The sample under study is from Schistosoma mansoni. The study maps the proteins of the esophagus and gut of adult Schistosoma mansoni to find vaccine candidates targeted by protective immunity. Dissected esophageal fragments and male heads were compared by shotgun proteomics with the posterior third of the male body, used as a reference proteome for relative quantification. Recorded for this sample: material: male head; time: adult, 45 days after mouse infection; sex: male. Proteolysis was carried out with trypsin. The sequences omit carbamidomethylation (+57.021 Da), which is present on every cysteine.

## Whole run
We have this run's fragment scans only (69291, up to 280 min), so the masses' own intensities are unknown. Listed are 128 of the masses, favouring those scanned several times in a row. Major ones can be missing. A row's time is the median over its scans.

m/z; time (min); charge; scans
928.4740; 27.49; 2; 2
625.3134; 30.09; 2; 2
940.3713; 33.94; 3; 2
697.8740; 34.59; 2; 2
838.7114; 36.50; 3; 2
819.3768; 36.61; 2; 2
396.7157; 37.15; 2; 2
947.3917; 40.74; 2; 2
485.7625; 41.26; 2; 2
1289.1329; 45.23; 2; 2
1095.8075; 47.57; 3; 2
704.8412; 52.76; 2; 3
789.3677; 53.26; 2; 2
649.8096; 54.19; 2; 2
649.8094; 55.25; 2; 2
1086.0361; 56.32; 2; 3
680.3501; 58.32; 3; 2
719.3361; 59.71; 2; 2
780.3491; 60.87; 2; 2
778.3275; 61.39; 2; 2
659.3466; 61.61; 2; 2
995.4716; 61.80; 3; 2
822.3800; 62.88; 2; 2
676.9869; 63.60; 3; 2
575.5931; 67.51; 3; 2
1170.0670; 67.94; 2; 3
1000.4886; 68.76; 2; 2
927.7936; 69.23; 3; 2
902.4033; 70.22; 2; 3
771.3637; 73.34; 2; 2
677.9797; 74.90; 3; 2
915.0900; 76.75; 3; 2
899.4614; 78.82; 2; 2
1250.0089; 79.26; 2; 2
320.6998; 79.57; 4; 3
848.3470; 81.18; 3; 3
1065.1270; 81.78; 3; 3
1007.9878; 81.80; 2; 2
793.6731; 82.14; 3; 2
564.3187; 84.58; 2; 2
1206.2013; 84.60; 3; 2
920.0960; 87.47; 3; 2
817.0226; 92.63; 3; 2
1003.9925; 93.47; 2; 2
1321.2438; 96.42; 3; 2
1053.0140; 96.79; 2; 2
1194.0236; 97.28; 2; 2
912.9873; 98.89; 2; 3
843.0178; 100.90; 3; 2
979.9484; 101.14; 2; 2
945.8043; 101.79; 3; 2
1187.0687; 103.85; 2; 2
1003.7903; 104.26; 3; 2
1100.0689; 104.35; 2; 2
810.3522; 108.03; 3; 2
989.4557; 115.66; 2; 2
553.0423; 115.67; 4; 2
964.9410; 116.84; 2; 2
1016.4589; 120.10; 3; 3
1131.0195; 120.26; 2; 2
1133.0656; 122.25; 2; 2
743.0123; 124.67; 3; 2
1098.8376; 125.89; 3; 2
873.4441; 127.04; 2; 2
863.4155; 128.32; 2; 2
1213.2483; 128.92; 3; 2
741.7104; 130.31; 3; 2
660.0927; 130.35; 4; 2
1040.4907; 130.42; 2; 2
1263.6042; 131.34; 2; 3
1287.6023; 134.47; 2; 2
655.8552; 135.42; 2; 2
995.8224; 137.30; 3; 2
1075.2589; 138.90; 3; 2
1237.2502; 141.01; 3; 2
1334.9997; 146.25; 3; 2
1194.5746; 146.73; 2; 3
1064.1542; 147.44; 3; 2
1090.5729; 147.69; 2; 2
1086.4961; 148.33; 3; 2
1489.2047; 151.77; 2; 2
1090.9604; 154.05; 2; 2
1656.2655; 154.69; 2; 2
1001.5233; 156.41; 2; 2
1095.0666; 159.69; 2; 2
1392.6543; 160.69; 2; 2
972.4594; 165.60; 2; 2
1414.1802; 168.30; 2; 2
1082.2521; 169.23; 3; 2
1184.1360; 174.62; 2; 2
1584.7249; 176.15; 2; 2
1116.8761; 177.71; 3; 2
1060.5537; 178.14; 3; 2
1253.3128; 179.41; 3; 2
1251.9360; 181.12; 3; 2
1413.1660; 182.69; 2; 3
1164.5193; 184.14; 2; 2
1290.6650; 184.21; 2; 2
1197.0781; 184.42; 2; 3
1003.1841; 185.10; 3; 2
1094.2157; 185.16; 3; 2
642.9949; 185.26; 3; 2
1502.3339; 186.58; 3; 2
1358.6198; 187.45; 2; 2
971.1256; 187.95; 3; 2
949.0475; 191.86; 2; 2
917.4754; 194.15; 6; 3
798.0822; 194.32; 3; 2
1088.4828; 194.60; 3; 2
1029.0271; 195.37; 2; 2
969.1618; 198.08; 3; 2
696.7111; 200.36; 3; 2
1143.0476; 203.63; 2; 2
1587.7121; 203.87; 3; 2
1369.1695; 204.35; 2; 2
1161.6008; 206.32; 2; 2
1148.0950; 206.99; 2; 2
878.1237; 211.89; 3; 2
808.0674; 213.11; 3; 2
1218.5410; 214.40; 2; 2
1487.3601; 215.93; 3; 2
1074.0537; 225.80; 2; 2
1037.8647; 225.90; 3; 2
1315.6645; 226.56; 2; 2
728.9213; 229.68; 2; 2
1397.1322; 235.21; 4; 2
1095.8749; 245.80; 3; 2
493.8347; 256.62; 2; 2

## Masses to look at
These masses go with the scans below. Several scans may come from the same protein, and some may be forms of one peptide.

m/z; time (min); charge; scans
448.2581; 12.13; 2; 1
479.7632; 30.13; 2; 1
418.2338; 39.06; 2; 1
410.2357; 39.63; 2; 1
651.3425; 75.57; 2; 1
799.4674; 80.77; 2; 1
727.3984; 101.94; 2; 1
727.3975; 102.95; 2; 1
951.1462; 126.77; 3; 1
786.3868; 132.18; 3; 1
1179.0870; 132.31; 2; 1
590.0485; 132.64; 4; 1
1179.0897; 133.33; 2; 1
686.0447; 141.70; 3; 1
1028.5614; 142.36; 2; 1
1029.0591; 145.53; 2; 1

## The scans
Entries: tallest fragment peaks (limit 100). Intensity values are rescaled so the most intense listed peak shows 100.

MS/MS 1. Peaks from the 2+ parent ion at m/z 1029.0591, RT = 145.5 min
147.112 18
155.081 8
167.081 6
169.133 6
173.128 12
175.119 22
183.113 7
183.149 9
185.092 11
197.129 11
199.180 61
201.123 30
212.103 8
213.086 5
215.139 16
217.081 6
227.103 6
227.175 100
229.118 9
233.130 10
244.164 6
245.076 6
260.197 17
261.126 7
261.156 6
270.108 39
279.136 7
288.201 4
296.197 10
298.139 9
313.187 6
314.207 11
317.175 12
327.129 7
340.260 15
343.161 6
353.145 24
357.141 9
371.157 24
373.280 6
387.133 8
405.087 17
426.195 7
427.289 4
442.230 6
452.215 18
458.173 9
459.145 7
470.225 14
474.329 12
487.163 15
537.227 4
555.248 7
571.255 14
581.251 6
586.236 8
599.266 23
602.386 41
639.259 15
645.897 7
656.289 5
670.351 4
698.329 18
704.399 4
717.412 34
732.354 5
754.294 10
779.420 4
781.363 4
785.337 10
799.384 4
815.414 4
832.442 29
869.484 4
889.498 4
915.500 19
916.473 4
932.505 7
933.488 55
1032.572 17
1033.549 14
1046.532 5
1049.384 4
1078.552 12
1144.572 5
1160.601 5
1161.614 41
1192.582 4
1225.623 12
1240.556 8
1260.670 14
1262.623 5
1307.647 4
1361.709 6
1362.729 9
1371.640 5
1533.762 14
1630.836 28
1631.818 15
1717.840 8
Fragment assignments:
  147.112 y1
  155.081 int(PG)
  167.081 int(SP-H2O)
  173.128 int(LS-CO)
  183.113 int(LS-H2O)
  185.092 int(SP)
  197.129 int(TI-H2O)
  199.180 a2
  201.123 int(LS)
  215.139 int(TI)
  217.081 int(DT)
  227.175 b2
  229.118 int(VE)
  260.197 y2
  270.108 int(PGD)
  296.197 int(LLS-H2O)
  314.207 int(LLS)
  340.260 b3
  357.141 int(SPGD)
  371.157 int(PGDT)
  373.280 y3
  427.289 b4
  470.225 int(PGDTV)
  474.329 y4
  599.266 int(PGDTVE)
  602.386 y6
  717.412 y7
  779.420 b8-H2O
  815.414 y8-NH3
  832.442 y8
  916.473 y9-NH3
  933.488 y9
  1144.572 y11-NH3
  1161.614 y11
  1260.670 y12
  1361.709 y13
  1533.762 y15
  1630.836 y16
  1717.840 y17
Putative IDs:
1. ILLSPGDTVEVTN(deam)DGATILK: almost certain

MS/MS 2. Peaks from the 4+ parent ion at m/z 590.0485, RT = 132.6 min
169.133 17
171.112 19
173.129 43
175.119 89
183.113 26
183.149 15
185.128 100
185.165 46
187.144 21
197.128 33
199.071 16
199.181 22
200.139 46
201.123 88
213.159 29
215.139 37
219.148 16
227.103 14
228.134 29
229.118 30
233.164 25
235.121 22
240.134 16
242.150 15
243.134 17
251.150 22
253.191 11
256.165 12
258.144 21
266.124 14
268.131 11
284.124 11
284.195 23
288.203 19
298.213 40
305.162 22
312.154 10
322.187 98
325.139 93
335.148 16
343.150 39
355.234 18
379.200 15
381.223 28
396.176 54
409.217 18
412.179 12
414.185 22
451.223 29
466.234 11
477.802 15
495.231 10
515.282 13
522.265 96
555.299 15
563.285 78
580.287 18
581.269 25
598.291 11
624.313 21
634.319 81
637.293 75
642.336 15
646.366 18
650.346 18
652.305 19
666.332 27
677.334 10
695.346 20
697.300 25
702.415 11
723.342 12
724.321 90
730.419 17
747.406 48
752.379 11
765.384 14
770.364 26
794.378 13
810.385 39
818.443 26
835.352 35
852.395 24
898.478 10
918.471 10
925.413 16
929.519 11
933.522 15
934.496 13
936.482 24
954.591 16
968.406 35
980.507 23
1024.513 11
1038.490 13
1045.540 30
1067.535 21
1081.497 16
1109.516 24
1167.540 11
Fragment assignments:
  175.119 y1
  185.128 b2
  284.195 int(ALV)
  298.213 b3
  305.162 y2-NH3
  322.187 y2
  355.234 int(ALVA)
  451.223 y3
  522.265 y4
  637.293 y5
  724.321 y6
  835.352 y7-NH3
  852.395 y7
  918.471 b18^2
  1167.540 y10
Putative IDs:
1. LALVALDSAAHQSLDQSDAEFR: highly likely

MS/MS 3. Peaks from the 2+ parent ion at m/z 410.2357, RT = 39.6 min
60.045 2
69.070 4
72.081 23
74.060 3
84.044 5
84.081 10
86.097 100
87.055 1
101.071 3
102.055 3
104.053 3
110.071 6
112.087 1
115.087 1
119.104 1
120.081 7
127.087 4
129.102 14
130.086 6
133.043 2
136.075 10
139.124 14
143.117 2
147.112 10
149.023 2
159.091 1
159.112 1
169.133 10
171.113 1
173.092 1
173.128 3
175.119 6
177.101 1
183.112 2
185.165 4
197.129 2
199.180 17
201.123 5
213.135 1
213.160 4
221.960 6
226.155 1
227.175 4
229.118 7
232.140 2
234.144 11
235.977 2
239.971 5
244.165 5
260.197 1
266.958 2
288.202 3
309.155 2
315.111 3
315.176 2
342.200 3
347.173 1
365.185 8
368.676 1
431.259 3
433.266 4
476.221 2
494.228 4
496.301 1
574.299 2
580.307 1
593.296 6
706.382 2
Fragment assignments:
  60.045 imm(S)
  72.081 imm(V)
  84.044 imm(E-H2O)
  84.081 imm(K-NH3)
  86.097 imm(L/I)
  102.055 imm(E)
  104.053 imm(M)
  129.102 y1-H2O
  130.086 y1-NH3
  147.112 y1
  185.165 int(LV-CO)
  199.180 a2
  201.123 int(VE-CO)
  213.160 int(LV)
  227.175 b2
  229.118 int(VE)
  234.144 y2
  342.200 int(LVE)
  347.173 y3-H2O
  365.185 y3
  476.221 y4-H2O
  494.228 y4
  593.296 y5
  706.382 y6
Putative IDs:
1. ILVEMSK: almost certain

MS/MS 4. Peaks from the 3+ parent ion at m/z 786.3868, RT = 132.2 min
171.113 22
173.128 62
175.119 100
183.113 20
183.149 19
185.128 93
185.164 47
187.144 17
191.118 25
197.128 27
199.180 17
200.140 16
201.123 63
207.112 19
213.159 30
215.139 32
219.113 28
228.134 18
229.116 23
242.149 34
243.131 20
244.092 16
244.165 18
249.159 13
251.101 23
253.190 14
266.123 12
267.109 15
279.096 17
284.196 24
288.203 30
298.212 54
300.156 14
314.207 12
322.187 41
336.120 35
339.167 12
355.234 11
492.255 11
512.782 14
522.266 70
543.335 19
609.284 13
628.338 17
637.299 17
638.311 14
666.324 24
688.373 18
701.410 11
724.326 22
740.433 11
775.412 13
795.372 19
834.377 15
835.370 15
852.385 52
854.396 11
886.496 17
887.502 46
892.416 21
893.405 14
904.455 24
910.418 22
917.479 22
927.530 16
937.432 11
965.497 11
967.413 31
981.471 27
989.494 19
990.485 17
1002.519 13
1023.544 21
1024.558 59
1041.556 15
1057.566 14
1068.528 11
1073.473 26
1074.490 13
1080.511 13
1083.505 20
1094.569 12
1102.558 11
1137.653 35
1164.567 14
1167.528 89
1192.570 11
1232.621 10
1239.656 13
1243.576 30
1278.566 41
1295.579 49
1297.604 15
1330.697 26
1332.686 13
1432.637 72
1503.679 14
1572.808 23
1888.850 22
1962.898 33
Same neutral mass as scan 2, at another charge and at about the same time. Shared peaks include that scan's b3, y1, y2, y4, y5, y6, y7 and y10.
Fragment assignments:
  175.119 y1
  185.128 b2
  284.196 int(ALV)
  298.212 b3
  300.156 int(ALD)
  322.187 y2
  355.234 int(ALVA)
  522.266 y4
  637.299 y5
  724.326 y6
  834.377 y7-H2O
  852.385 y7
  967.413 y8
  1167.528 y10
  1278.566 y11-NH3
  1295.579 y11
  1432.637 y12
  1503.679 y13
Putative IDs:
1. LALVALDSAAHQSLDQSDAEFR: highly likely

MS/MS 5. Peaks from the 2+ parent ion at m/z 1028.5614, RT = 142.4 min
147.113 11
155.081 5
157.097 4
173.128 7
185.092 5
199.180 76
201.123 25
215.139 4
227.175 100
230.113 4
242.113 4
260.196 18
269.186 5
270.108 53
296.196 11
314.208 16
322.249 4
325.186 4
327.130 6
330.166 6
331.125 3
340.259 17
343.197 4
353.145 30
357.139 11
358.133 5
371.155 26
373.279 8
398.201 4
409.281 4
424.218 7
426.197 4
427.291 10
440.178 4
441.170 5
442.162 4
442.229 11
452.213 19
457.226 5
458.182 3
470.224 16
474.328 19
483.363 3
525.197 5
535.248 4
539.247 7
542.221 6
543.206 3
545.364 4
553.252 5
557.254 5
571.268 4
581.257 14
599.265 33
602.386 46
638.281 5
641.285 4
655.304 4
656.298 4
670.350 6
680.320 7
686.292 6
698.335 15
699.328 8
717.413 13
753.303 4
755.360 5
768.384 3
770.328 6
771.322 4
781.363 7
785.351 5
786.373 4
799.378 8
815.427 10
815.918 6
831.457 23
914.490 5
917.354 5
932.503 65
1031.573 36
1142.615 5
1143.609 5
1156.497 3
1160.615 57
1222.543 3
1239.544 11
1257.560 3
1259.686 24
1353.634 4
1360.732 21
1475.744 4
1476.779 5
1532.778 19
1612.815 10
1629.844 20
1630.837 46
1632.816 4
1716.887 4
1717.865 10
Against scan 1, the neutral mass is about 1.00 Da lighter. Recurring here: scan 1's b3, b4, y1, y2, y3, y4, y6 and y7. Shifted by that mass: scan 1's y8 to 831.457, y9 to 932.503, y11 to 1160.615, y12 to 1259.686, y13 to 1360.732.
Fragment assignments:
  147.113 y1
  155.081 int(PG)
  157.097 int(SP-CO)
  173.128 int(LS-CO)
  185.092 int(SP)
  199.180 a2
  201.123 int(LS)
  215.139 int(TI)
  227.175 b2
  230.113 int(GAT)
  242.113 int(SPG)
  260.196 y2
  270.108 int(PGD)
  296.196 int(LLS-H2O)
  314.208 int(LLS)
  322.249 b3-H2O
  330.166 int(TVE)
  331.125 int(TND)
  340.259 b3
  343.197 int(GATI)
  357.139 int(SPGD)
  358.133 int(NDGA)
  371.155 int(PGDT)
  373.279 y3
  409.281 b4-H2O
  427.291 b4
  470.224 int(PGDTV)
  474.328 y4
  545.364 y5
  599.265 int(PGDTVE)
  602.386 y6
  717.413 y7
  815.427 y16^2
  831.457 y8
  914.490 y9-H2O
  932.503 y9
  1031.573 y10
  1160.615 y11
  1259.686 y12
  1360.732 y13
  1475.744 y14
  1532.778 y15
  1612.815 y16-NH3
  1629.844 y16
Putative IDs:
1. ILLSPGDTVEVTNDGATILK: almost certain

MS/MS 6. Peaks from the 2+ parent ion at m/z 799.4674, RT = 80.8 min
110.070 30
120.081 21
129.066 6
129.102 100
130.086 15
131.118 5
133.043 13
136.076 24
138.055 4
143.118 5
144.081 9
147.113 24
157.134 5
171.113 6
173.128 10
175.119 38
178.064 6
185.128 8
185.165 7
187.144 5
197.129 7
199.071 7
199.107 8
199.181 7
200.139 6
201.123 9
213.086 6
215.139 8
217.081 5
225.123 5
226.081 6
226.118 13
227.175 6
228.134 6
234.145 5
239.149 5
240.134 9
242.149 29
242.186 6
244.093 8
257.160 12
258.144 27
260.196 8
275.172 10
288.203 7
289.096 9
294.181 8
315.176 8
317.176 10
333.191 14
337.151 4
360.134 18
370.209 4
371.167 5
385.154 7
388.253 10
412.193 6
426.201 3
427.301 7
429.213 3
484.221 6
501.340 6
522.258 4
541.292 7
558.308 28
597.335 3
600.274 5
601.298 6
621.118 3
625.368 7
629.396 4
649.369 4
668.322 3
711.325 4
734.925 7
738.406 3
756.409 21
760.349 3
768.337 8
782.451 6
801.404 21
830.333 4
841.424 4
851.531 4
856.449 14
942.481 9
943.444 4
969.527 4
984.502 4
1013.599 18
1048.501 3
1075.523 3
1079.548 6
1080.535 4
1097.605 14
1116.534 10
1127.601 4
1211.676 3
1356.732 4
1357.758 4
Fragment assignments:
  129.102 y1-H2O
  130.086 y1-NH3
  147.113 y1
  242.186 b2
  257.160 y2-H2O
  258.144 y2-NH3
  275.172 y2
  388.253 y3
  501.340 y4
  597.335 b12-NH3^2
  629.396 y5
  856.449 b9
  969.527 b10
  1097.605 b11
  1356.732 y13
Putative IDs:
1. LKGSGNLDAIQIIQK: highly likely

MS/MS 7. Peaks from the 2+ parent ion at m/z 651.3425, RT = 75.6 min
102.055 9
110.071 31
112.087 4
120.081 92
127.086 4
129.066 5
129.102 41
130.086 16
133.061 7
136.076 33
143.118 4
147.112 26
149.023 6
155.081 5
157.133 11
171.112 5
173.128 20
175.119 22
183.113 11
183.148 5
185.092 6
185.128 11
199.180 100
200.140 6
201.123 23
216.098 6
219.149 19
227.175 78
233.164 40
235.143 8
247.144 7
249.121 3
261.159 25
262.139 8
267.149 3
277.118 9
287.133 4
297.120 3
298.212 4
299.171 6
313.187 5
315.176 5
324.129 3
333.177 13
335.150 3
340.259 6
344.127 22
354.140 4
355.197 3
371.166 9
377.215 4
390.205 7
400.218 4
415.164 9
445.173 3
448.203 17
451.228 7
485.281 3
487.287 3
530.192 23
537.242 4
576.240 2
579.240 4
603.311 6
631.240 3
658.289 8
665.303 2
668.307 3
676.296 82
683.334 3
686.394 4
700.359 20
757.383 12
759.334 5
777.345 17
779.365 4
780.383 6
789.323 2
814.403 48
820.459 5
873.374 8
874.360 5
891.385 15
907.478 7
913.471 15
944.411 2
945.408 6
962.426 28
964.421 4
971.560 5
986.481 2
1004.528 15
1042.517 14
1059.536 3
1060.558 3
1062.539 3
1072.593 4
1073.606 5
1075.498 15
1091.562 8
Fragment assignments:
  129.102 y1-H2O
  130.086 y1-NH3
  147.112 y1
  199.180 a2
  227.175 b2
  262.139 y2
  287.133 int(ANT)
  298.212 int(LIA)
  299.171 int(IAN)
  333.177 y3
  340.259 b3
  344.127 int(PMD)
  400.218 int(IANT)
  415.164 int(PMDA)
  445.173 int(TPMD)
  448.203 y4
  530.192 int(PMDAD)
  579.240 y5
  658.289 y6-H2O
  676.296 y6
  759.334 y7-H2O
  777.345 y7
  873.374 y8-H2O
  874.360 y8-NH3
  891.385 y8
  944.411 y9-H2O
  962.426 y9
  1075.498 y10
Putative IDs:
1. ILIANTPMDADK: almost certain

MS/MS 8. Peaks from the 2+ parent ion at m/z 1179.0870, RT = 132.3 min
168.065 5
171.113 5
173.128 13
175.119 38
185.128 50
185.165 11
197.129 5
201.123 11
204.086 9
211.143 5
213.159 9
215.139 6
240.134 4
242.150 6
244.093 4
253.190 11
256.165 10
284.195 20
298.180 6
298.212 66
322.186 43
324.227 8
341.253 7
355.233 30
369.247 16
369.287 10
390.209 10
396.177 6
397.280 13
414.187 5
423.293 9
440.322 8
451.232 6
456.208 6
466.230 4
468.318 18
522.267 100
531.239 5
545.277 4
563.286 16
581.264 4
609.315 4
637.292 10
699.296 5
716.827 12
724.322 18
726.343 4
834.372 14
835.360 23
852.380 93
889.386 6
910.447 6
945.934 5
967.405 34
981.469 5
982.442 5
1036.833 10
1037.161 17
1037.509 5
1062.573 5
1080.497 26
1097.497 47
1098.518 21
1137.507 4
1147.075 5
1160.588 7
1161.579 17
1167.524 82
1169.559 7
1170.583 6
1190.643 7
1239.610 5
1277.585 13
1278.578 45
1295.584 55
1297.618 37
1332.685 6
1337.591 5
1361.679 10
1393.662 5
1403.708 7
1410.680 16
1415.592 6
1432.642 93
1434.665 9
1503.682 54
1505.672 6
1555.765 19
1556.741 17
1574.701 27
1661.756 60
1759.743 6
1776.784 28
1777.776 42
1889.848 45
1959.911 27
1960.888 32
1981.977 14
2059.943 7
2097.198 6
Same neutral mass as scan 2, at another charge and at about the same time. The peaks in common include scan 2's y1, y2, y3, y4, y5, y6, y7 and y10.
Fragment assignments:
  171.113 int(VA)
  173.128 int(SL-CO)
  175.119 y1
  185.128 b2
  185.165 int(LV-CO)
  201.123 int(SL)
  213.159 int(LV)
  244.093 int(DQ)
  284.195 int(ALV)
  298.212 b3
  322.186 y2
  355.233 int(ALVA)
  369.287 a4
  397.280 b4
  440.322 a5
  451.232 y3
  468.318 b5
  522.267 y4
  637.292 y5
  716.827 y12^2
  724.322 y6
  834.372 y7-H2O
  835.360 y7-NH3
  852.380 y7
  967.405 y8
  1062.573 b11
  1080.497 y9
  1167.524 y10
  1170.583 precursor-NH3^2
  1190.643 b12
  1277.585 y11-H2O
  1278.578 y11-NH3
  1295.584 y11
  1415.592 y12-NH3
  1432.642 y12
  1503.682 y13
  1574.701 y14
  1661.756 y15
  1759.743 y16-NH3
  1776.784 y16
  1777.776 y16 iso1
  1889.848 y17
  1960.888 y18
  2059.943 y19
Putative IDs:
1. LALVALDSAAHQSLDQSDAEFR: almost certain

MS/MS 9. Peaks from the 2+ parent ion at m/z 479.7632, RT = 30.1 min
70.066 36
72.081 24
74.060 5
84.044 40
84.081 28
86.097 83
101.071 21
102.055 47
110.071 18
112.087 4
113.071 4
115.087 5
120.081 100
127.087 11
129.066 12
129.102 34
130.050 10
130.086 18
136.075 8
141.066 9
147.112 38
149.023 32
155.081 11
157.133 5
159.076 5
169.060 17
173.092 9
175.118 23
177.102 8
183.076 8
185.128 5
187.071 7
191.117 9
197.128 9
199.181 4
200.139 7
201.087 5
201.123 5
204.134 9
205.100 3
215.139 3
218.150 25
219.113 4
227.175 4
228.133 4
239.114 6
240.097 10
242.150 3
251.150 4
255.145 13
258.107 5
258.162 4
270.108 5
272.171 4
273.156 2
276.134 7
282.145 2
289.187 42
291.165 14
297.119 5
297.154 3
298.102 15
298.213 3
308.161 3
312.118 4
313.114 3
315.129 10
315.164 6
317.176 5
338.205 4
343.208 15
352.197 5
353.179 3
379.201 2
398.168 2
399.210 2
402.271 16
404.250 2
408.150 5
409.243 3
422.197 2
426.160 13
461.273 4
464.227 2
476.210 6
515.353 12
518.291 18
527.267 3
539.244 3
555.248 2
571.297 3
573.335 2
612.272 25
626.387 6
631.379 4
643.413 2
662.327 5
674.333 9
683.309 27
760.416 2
Fragment assignments:
  84.044 imm(E-H2O)
  84.081 imm(K-NH3)
  86.097 imm(L/I)
  101.071 imm(Q)
  102.055 a1
  129.102 y1-H2O
  130.086 y1-NH3
  147.112 y1
  159.076 a2
  169.060 b2-H2O
  187.071 b2
  200.139 y2-H2O
  201.123 y2-NH3
  218.150 y2
  289.187 y3
  297.119 int(GEQ-H2O)
  298.102 b3-H2O
  298.213 int(LIA)
  315.129 int(GEQ)
  402.271 y4
  426.160 b4-H2O
  515.353 y5
  539.244 b5-H2O
  626.387 y6-NH3
  643.413 y6
Putative IDs:
1. EGEQLIAAK: almost certain

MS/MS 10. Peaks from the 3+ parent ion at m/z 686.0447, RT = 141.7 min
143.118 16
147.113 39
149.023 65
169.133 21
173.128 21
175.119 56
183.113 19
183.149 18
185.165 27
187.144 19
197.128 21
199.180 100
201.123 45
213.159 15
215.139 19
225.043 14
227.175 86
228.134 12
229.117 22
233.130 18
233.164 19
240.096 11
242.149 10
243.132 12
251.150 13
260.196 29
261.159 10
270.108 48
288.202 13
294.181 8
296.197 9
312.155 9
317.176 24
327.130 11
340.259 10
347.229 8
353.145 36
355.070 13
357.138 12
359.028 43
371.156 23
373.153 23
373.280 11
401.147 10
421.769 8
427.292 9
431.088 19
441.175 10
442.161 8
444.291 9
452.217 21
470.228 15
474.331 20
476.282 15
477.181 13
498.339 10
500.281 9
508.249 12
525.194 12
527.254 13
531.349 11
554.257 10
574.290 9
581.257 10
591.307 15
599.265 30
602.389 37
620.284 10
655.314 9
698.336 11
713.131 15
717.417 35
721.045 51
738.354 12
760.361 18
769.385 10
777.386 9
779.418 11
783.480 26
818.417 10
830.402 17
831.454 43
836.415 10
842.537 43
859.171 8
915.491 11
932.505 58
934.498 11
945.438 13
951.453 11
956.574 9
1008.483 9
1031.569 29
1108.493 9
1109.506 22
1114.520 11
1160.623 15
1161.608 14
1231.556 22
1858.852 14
The same neutral mass as scan 5, in a different charge state. Recurring here: scan 5's y3, y4, y6, y7, y8, y9, y10 and y11.
Fragment assignments:
  147.113 y1
  187.144 y3^2
  199.180 a2
  227.175 b2
  260.196 y2
  270.108 int(PGD)
  340.259 b3
  357.138 int(SPGD)
  371.156 int(PGDT)
  373.280 y3
  427.292 b4
  470.228 int(PGDTV)
  474.331 y4
  599.265 int(PGDTVE)
  602.389 y6
  717.417 y7
  779.418 b8-H2O
  831.454 y8
  915.491 y18^2
  932.505 y9
  1031.569 y10
  1160.623 y11
Putative IDs:
1. ILLSPGDTVEVTNDGATILK: almost certain

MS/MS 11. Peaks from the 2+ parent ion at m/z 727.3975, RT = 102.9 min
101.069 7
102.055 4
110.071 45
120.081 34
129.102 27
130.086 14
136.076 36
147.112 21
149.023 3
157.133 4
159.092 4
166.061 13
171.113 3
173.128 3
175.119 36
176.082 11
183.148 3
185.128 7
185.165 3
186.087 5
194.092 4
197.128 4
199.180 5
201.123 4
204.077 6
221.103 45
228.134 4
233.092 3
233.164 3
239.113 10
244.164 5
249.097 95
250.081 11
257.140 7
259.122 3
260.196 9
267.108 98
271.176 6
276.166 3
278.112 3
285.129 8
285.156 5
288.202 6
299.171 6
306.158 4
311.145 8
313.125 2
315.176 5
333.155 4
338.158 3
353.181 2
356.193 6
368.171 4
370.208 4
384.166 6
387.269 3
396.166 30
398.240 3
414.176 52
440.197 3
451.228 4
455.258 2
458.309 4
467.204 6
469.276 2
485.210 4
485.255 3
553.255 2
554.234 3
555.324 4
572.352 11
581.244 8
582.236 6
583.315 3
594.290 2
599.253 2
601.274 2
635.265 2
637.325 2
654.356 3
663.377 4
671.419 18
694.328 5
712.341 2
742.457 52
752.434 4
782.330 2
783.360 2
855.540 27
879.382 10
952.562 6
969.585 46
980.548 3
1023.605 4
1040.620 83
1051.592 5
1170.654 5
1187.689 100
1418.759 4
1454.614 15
Fragment assignments:
  102.055 a1
  110.071 imm(H)
  120.081 imm(F)
  157.133 int(LA-CO)
  171.113 int(AV)
  175.119 y1
  185.128 int(LA)
  186.087 int(AN)
  228.134 int(NL)
  239.113 a2
  249.097 b2-H2O
  267.108 b2
  271.176 y2-NH3
  285.156 int(AVN)
  288.202 y2
  299.171 int(ANL)
  333.155 int(FAN)
  356.193 int(AVNA)
  370.208 int(ANLA)
  387.269 y3
  396.166 b3-H2O
  398.240 int(NLAV)
  414.176 b3
  458.309 y4
  467.204 b4-H2O
  485.210 b4
  555.324 y5-NH3
  572.352 y5
  581.244 b5-H2O
  599.253 b5
  671.419 y6
  694.328 b6-H2O
  712.341 b6
  742.457 y7
  855.540 y8
  952.562 y9-NH3
  969.585 y9
  1040.620 y10
  1170.654 y11-NH3
  1187.689 y11
Putative IDs:
1. EHFANLAVNAVLR: almost certain

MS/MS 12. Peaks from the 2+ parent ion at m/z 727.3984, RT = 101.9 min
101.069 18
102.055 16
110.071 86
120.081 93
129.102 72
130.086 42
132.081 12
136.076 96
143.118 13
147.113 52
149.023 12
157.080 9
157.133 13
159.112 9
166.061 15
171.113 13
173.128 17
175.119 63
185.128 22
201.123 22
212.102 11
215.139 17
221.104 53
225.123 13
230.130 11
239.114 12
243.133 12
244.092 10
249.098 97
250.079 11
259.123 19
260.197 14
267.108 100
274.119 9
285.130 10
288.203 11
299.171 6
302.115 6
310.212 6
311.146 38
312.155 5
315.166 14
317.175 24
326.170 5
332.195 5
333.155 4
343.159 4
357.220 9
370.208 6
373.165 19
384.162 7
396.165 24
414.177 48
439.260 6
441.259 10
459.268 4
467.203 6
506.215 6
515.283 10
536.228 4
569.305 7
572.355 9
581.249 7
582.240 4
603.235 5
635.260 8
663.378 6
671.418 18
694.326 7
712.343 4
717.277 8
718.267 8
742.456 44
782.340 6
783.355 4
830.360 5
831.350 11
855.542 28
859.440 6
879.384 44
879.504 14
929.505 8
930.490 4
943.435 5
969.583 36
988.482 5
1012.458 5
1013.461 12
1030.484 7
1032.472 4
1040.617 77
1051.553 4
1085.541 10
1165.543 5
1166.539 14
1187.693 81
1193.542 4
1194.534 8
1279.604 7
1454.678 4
The same precursor as scan 11. Recurring here: scan 11's y2, y5, y6, y7, y8, y9, y10 and y11.
Fragment assignments:
  102.055 a1
  110.071 imm(H)
  120.081 imm(F)
  143.118 int(AV-CO)
  157.133 int(LA-CO)
  171.113 int(AV)
  175.119 y1
  185.128 int(LA)
  239.114 a2
  249.098 b2-H2O
  267.108 b2
  288.203 y2
  299.171 int(ANL)
  333.155 int(FAN)
  370.208 int(ANLA)
  396.165 b3-H2O
  414.177 b3
  467.203 b4-H2O
  572.355 y5
  581.249 b5-H2O
  671.418 y6
  694.326 b6-H2O
  712.343 b6
  742.456 y7
  855.542 y8
  969.583 y9
  1040.617 y10
  1187.693 y11
Putative IDs:
1. EHFANLAVNAVLR: almost certain

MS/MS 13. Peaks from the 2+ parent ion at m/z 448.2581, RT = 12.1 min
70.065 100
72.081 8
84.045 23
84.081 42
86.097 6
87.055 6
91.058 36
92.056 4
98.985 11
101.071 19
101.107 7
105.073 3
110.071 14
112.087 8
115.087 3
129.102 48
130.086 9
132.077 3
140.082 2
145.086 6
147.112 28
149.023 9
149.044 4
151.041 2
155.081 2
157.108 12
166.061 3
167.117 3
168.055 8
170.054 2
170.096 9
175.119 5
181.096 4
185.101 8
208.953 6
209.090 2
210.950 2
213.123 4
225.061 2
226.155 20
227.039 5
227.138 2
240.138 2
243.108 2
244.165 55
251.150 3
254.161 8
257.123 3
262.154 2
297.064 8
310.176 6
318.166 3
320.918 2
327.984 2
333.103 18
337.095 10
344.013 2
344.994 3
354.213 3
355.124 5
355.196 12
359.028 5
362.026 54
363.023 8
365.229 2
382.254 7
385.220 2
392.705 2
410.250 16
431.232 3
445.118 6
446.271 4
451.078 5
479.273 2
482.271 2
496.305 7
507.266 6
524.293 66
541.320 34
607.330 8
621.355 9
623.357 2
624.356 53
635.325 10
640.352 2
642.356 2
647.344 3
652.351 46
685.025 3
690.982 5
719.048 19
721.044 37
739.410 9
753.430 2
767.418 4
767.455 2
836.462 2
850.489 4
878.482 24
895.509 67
Fragment assignments:
  70.065 imm(P)
  72.081 imm(V)
  84.045 imm(Q-NH3)
  84.081 imm(K-NH3)
  87.055 imm(N)
  101.071 imm(Q)
  101.107 imm(K)
  112.087 imm(R-NH3)
  129.102 y1-H2O
  130.086 y1-NH3
  147.112 y1
  226.155 y2-H2O
  227.138 y2-NH3
  244.165 y2
  254.161 b2
  318.166 b6-NH3^2
  354.213 y3-H2O
  355.196 y3-NH3
  382.254 a4
  410.250 b4
  507.266 b5-NH3
  524.293 b5
  624.356 a6
  635.325 b6-NH3
  642.356 y6
  652.351 b6
  739.410 y7
  895.509 precursor
Putative IDs:
1. RPGVNQPK: almost certain

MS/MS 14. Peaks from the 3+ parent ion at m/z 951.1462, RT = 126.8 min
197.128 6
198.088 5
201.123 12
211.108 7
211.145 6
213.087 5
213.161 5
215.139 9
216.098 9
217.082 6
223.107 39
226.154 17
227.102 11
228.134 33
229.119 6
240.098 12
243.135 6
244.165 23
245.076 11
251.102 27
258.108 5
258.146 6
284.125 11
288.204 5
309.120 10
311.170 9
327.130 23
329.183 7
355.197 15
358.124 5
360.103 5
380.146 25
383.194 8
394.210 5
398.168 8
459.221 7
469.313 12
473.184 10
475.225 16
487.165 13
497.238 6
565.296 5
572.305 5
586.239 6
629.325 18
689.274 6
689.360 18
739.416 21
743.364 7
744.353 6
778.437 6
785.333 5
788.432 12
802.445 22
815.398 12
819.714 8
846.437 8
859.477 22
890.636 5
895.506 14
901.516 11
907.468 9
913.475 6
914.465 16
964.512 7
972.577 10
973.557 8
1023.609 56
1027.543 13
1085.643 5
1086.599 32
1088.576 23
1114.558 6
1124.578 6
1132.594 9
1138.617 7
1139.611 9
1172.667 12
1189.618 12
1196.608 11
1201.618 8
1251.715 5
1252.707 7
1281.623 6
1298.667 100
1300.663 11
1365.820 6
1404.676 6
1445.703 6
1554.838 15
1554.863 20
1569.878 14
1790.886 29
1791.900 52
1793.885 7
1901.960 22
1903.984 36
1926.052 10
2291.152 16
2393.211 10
Fragment assignments:
  226.154 y2-H2O
  228.134 b3
  244.165 y2
  311.170 b4-H2O
  329.183 b4
  355.197 y3-NH3
  739.416 y7
  895.506 y8
  1023.609 y9
  1088.576 y19^2
  1138.617 y10
  1139.611 y10 iso1
  1196.608 y21^2
  1251.715 y11
  1926.052 y17
  2291.152 y20
Putative IDs:
1. LGGTMTDSYLDEGFLLDKRPGVNQPK: highly likely

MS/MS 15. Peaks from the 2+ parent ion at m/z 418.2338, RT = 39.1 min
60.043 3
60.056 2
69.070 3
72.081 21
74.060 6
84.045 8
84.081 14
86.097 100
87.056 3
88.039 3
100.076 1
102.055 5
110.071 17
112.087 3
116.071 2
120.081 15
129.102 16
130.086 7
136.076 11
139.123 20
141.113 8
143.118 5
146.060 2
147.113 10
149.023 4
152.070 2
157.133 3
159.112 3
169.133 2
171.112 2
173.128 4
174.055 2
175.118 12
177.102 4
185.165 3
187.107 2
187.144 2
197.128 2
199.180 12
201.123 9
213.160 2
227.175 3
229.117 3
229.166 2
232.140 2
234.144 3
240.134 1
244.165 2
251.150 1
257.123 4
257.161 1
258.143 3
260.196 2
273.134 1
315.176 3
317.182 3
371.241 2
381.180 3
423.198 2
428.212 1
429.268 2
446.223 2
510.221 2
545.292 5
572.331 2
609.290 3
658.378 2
Compared with scan 3, the neutral mass is about 16.00 Da heavier. Recurring here: scan 3's b2, y1 and y2. Moved by the same mass: that scan's y3 to 381.180, y4 to 510.221, y5 to 609.290.
Fragment assignments:
  60.043 imm(S)
  72.081 imm(V)
  84.045 imm(E-H2O)
  84.081 imm(K-NH3)
  86.097 imm(L/I)
  102.055 imm(E)
  129.102 y1-H2O
  130.086 y1-NH3
  147.113 y1
  199.180 a2
  227.175 b2
  234.144 y2
  317.182 y3-CH4SO
  381.180 y3
  446.223 y4-CH4SO
  510.221 y4
  545.292 y5-CH4SO
  609.290 y5
  658.378 y6-CH4SO
Putative IDs:
1. ILVEM(ox)SK: almost certain

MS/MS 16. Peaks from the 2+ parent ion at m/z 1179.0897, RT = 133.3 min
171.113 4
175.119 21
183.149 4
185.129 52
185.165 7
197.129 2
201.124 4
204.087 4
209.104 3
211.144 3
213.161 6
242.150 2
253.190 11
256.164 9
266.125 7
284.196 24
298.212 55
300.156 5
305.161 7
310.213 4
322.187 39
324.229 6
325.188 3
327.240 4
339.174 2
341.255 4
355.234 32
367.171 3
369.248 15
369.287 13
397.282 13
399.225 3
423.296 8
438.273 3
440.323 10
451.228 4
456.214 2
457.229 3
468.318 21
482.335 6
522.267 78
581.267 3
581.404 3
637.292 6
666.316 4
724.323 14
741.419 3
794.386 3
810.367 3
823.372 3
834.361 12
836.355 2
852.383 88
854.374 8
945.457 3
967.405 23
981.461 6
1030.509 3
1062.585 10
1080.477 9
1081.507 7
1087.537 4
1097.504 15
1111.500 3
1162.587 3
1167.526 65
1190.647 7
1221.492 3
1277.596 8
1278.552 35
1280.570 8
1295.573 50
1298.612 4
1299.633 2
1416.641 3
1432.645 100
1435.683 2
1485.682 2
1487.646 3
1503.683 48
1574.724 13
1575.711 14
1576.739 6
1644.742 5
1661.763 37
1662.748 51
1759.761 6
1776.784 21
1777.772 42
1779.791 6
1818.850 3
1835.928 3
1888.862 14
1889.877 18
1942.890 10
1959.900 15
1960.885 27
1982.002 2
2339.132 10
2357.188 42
The same neutral mass as scan 2, at another charge. Shared peaks include scan 2's y1, y2, y3, y4, y5, y6, y7 and y10.
Fragment assignments:
  171.113 int(VA)
  175.119 y1
  185.129 b2
  185.165 int(LV-CO)
  201.124 int(SL)
  209.104 int(AH)
  213.161 int(LV)
  266.125 int(HQ)
  284.196 int(ALV)
  298.212 b3
  300.156 int(ALD)
  305.161 y2-NH3
  322.187 y2
  355.234 int(ALVA)
  367.171 int(SAAH)
  369.287 a4
  397.282 b4
  399.225 int(VALD)
  440.323 a5
  451.228 y3
  468.318 b5
  522.267 y4
  581.404 b6
  637.292 y5
  724.323 y6
  834.361 y7-H2O
  852.383 y7
  945.457 b19-NH3^2
  967.405 y8
  1062.585 b11
  1080.477 y9
  1167.526 y10
  1190.647 b12
  1277.596 y11-H2O
  1278.552 y11-NH3
  1295.573 y11
  1432.645 y12
  1485.682 y13-H2O
  1503.683 y13
  1574.724 y14
  1644.742 y15-NH3
  1661.763 y15
  1759.761 y16-NH3
  1776.784 y16
  1835.928 b18
  1889.877 y17
  1942.890 y18-H2O
  1960.885 y18
Putative IDs:
1. LALVALDSAAHQSLDQSDAEFR: almost certain

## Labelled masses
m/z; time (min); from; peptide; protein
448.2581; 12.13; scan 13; RPGVNQPK; T-complex protein 1 subunit beta (G4VQK1)
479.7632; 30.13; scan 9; EGEQLIAAK; T-complex protein 1 subunit beta (G4VQK1)
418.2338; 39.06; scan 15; ILVEM(ox)SK; T-complex protein 1 subunit beta (G4VQK1)
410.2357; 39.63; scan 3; ILVEMSK; T-complex protein 1 subunit beta (G4VQK1)
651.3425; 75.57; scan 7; ILIANTPMDADK; T-complex protein 1 subunit beta (G4VQK1)
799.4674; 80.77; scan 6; LKGSGNLDAIQIIQK; T-complex protein 1 subunit beta (G4VQK1)
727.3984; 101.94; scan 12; EHFANLAVNAVLR; T-complex protein 1 subunit beta (G4VQK1)
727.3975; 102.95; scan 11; EHFANLAVNAVLR; T-complex protein 1 subunit beta (G4VQK1)
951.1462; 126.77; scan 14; LGGTMTDSYLDEGFLLDKRPGVNQPK; T-complex protein 1 subunit beta (G4VQK1)
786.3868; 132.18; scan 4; LALVALDSAAHQSLDQSDAEFR; T-complex protein 1 subunit beta (G4VQK1)
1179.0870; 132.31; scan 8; LALVALDSAAHQSLDQSDAEFR; T-complex protein 1 subunit beta (G4VQK1)
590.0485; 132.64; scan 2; LALVALDSAAHQSLDQSDAEFR; T-complex protein 1 subunit beta (G4VQK1)
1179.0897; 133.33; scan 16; LALVALDSAAHQSLDQSDAEFR; T-complex protein 1 subunit beta (G4VQK1)
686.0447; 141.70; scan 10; ILLSPGDTVEVTNDGATILK; T-complex protein 1 subunit beta (G4VQK1)
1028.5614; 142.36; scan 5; ILLSPGDTVEVTNDGATILK; T-complex protein 1 subunit beta (G4VQK1)
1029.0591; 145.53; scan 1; ILLSPGDTVEVTN(deam)DGATILK; T-complex protein 1 subunit beta (G4VQK1)

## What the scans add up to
- Scans 1, 2, 3, 4, 5, 6, 7, 8, 9, 10, 11, 12, 13, 14, 15 and 16: 9 peptides of T-complex protein 1 subunit beta (G4VQK1). These scans cover residues 4-23, 34-40, 63-71, 87-108, 129-182 and 189-200 of its 485 residues.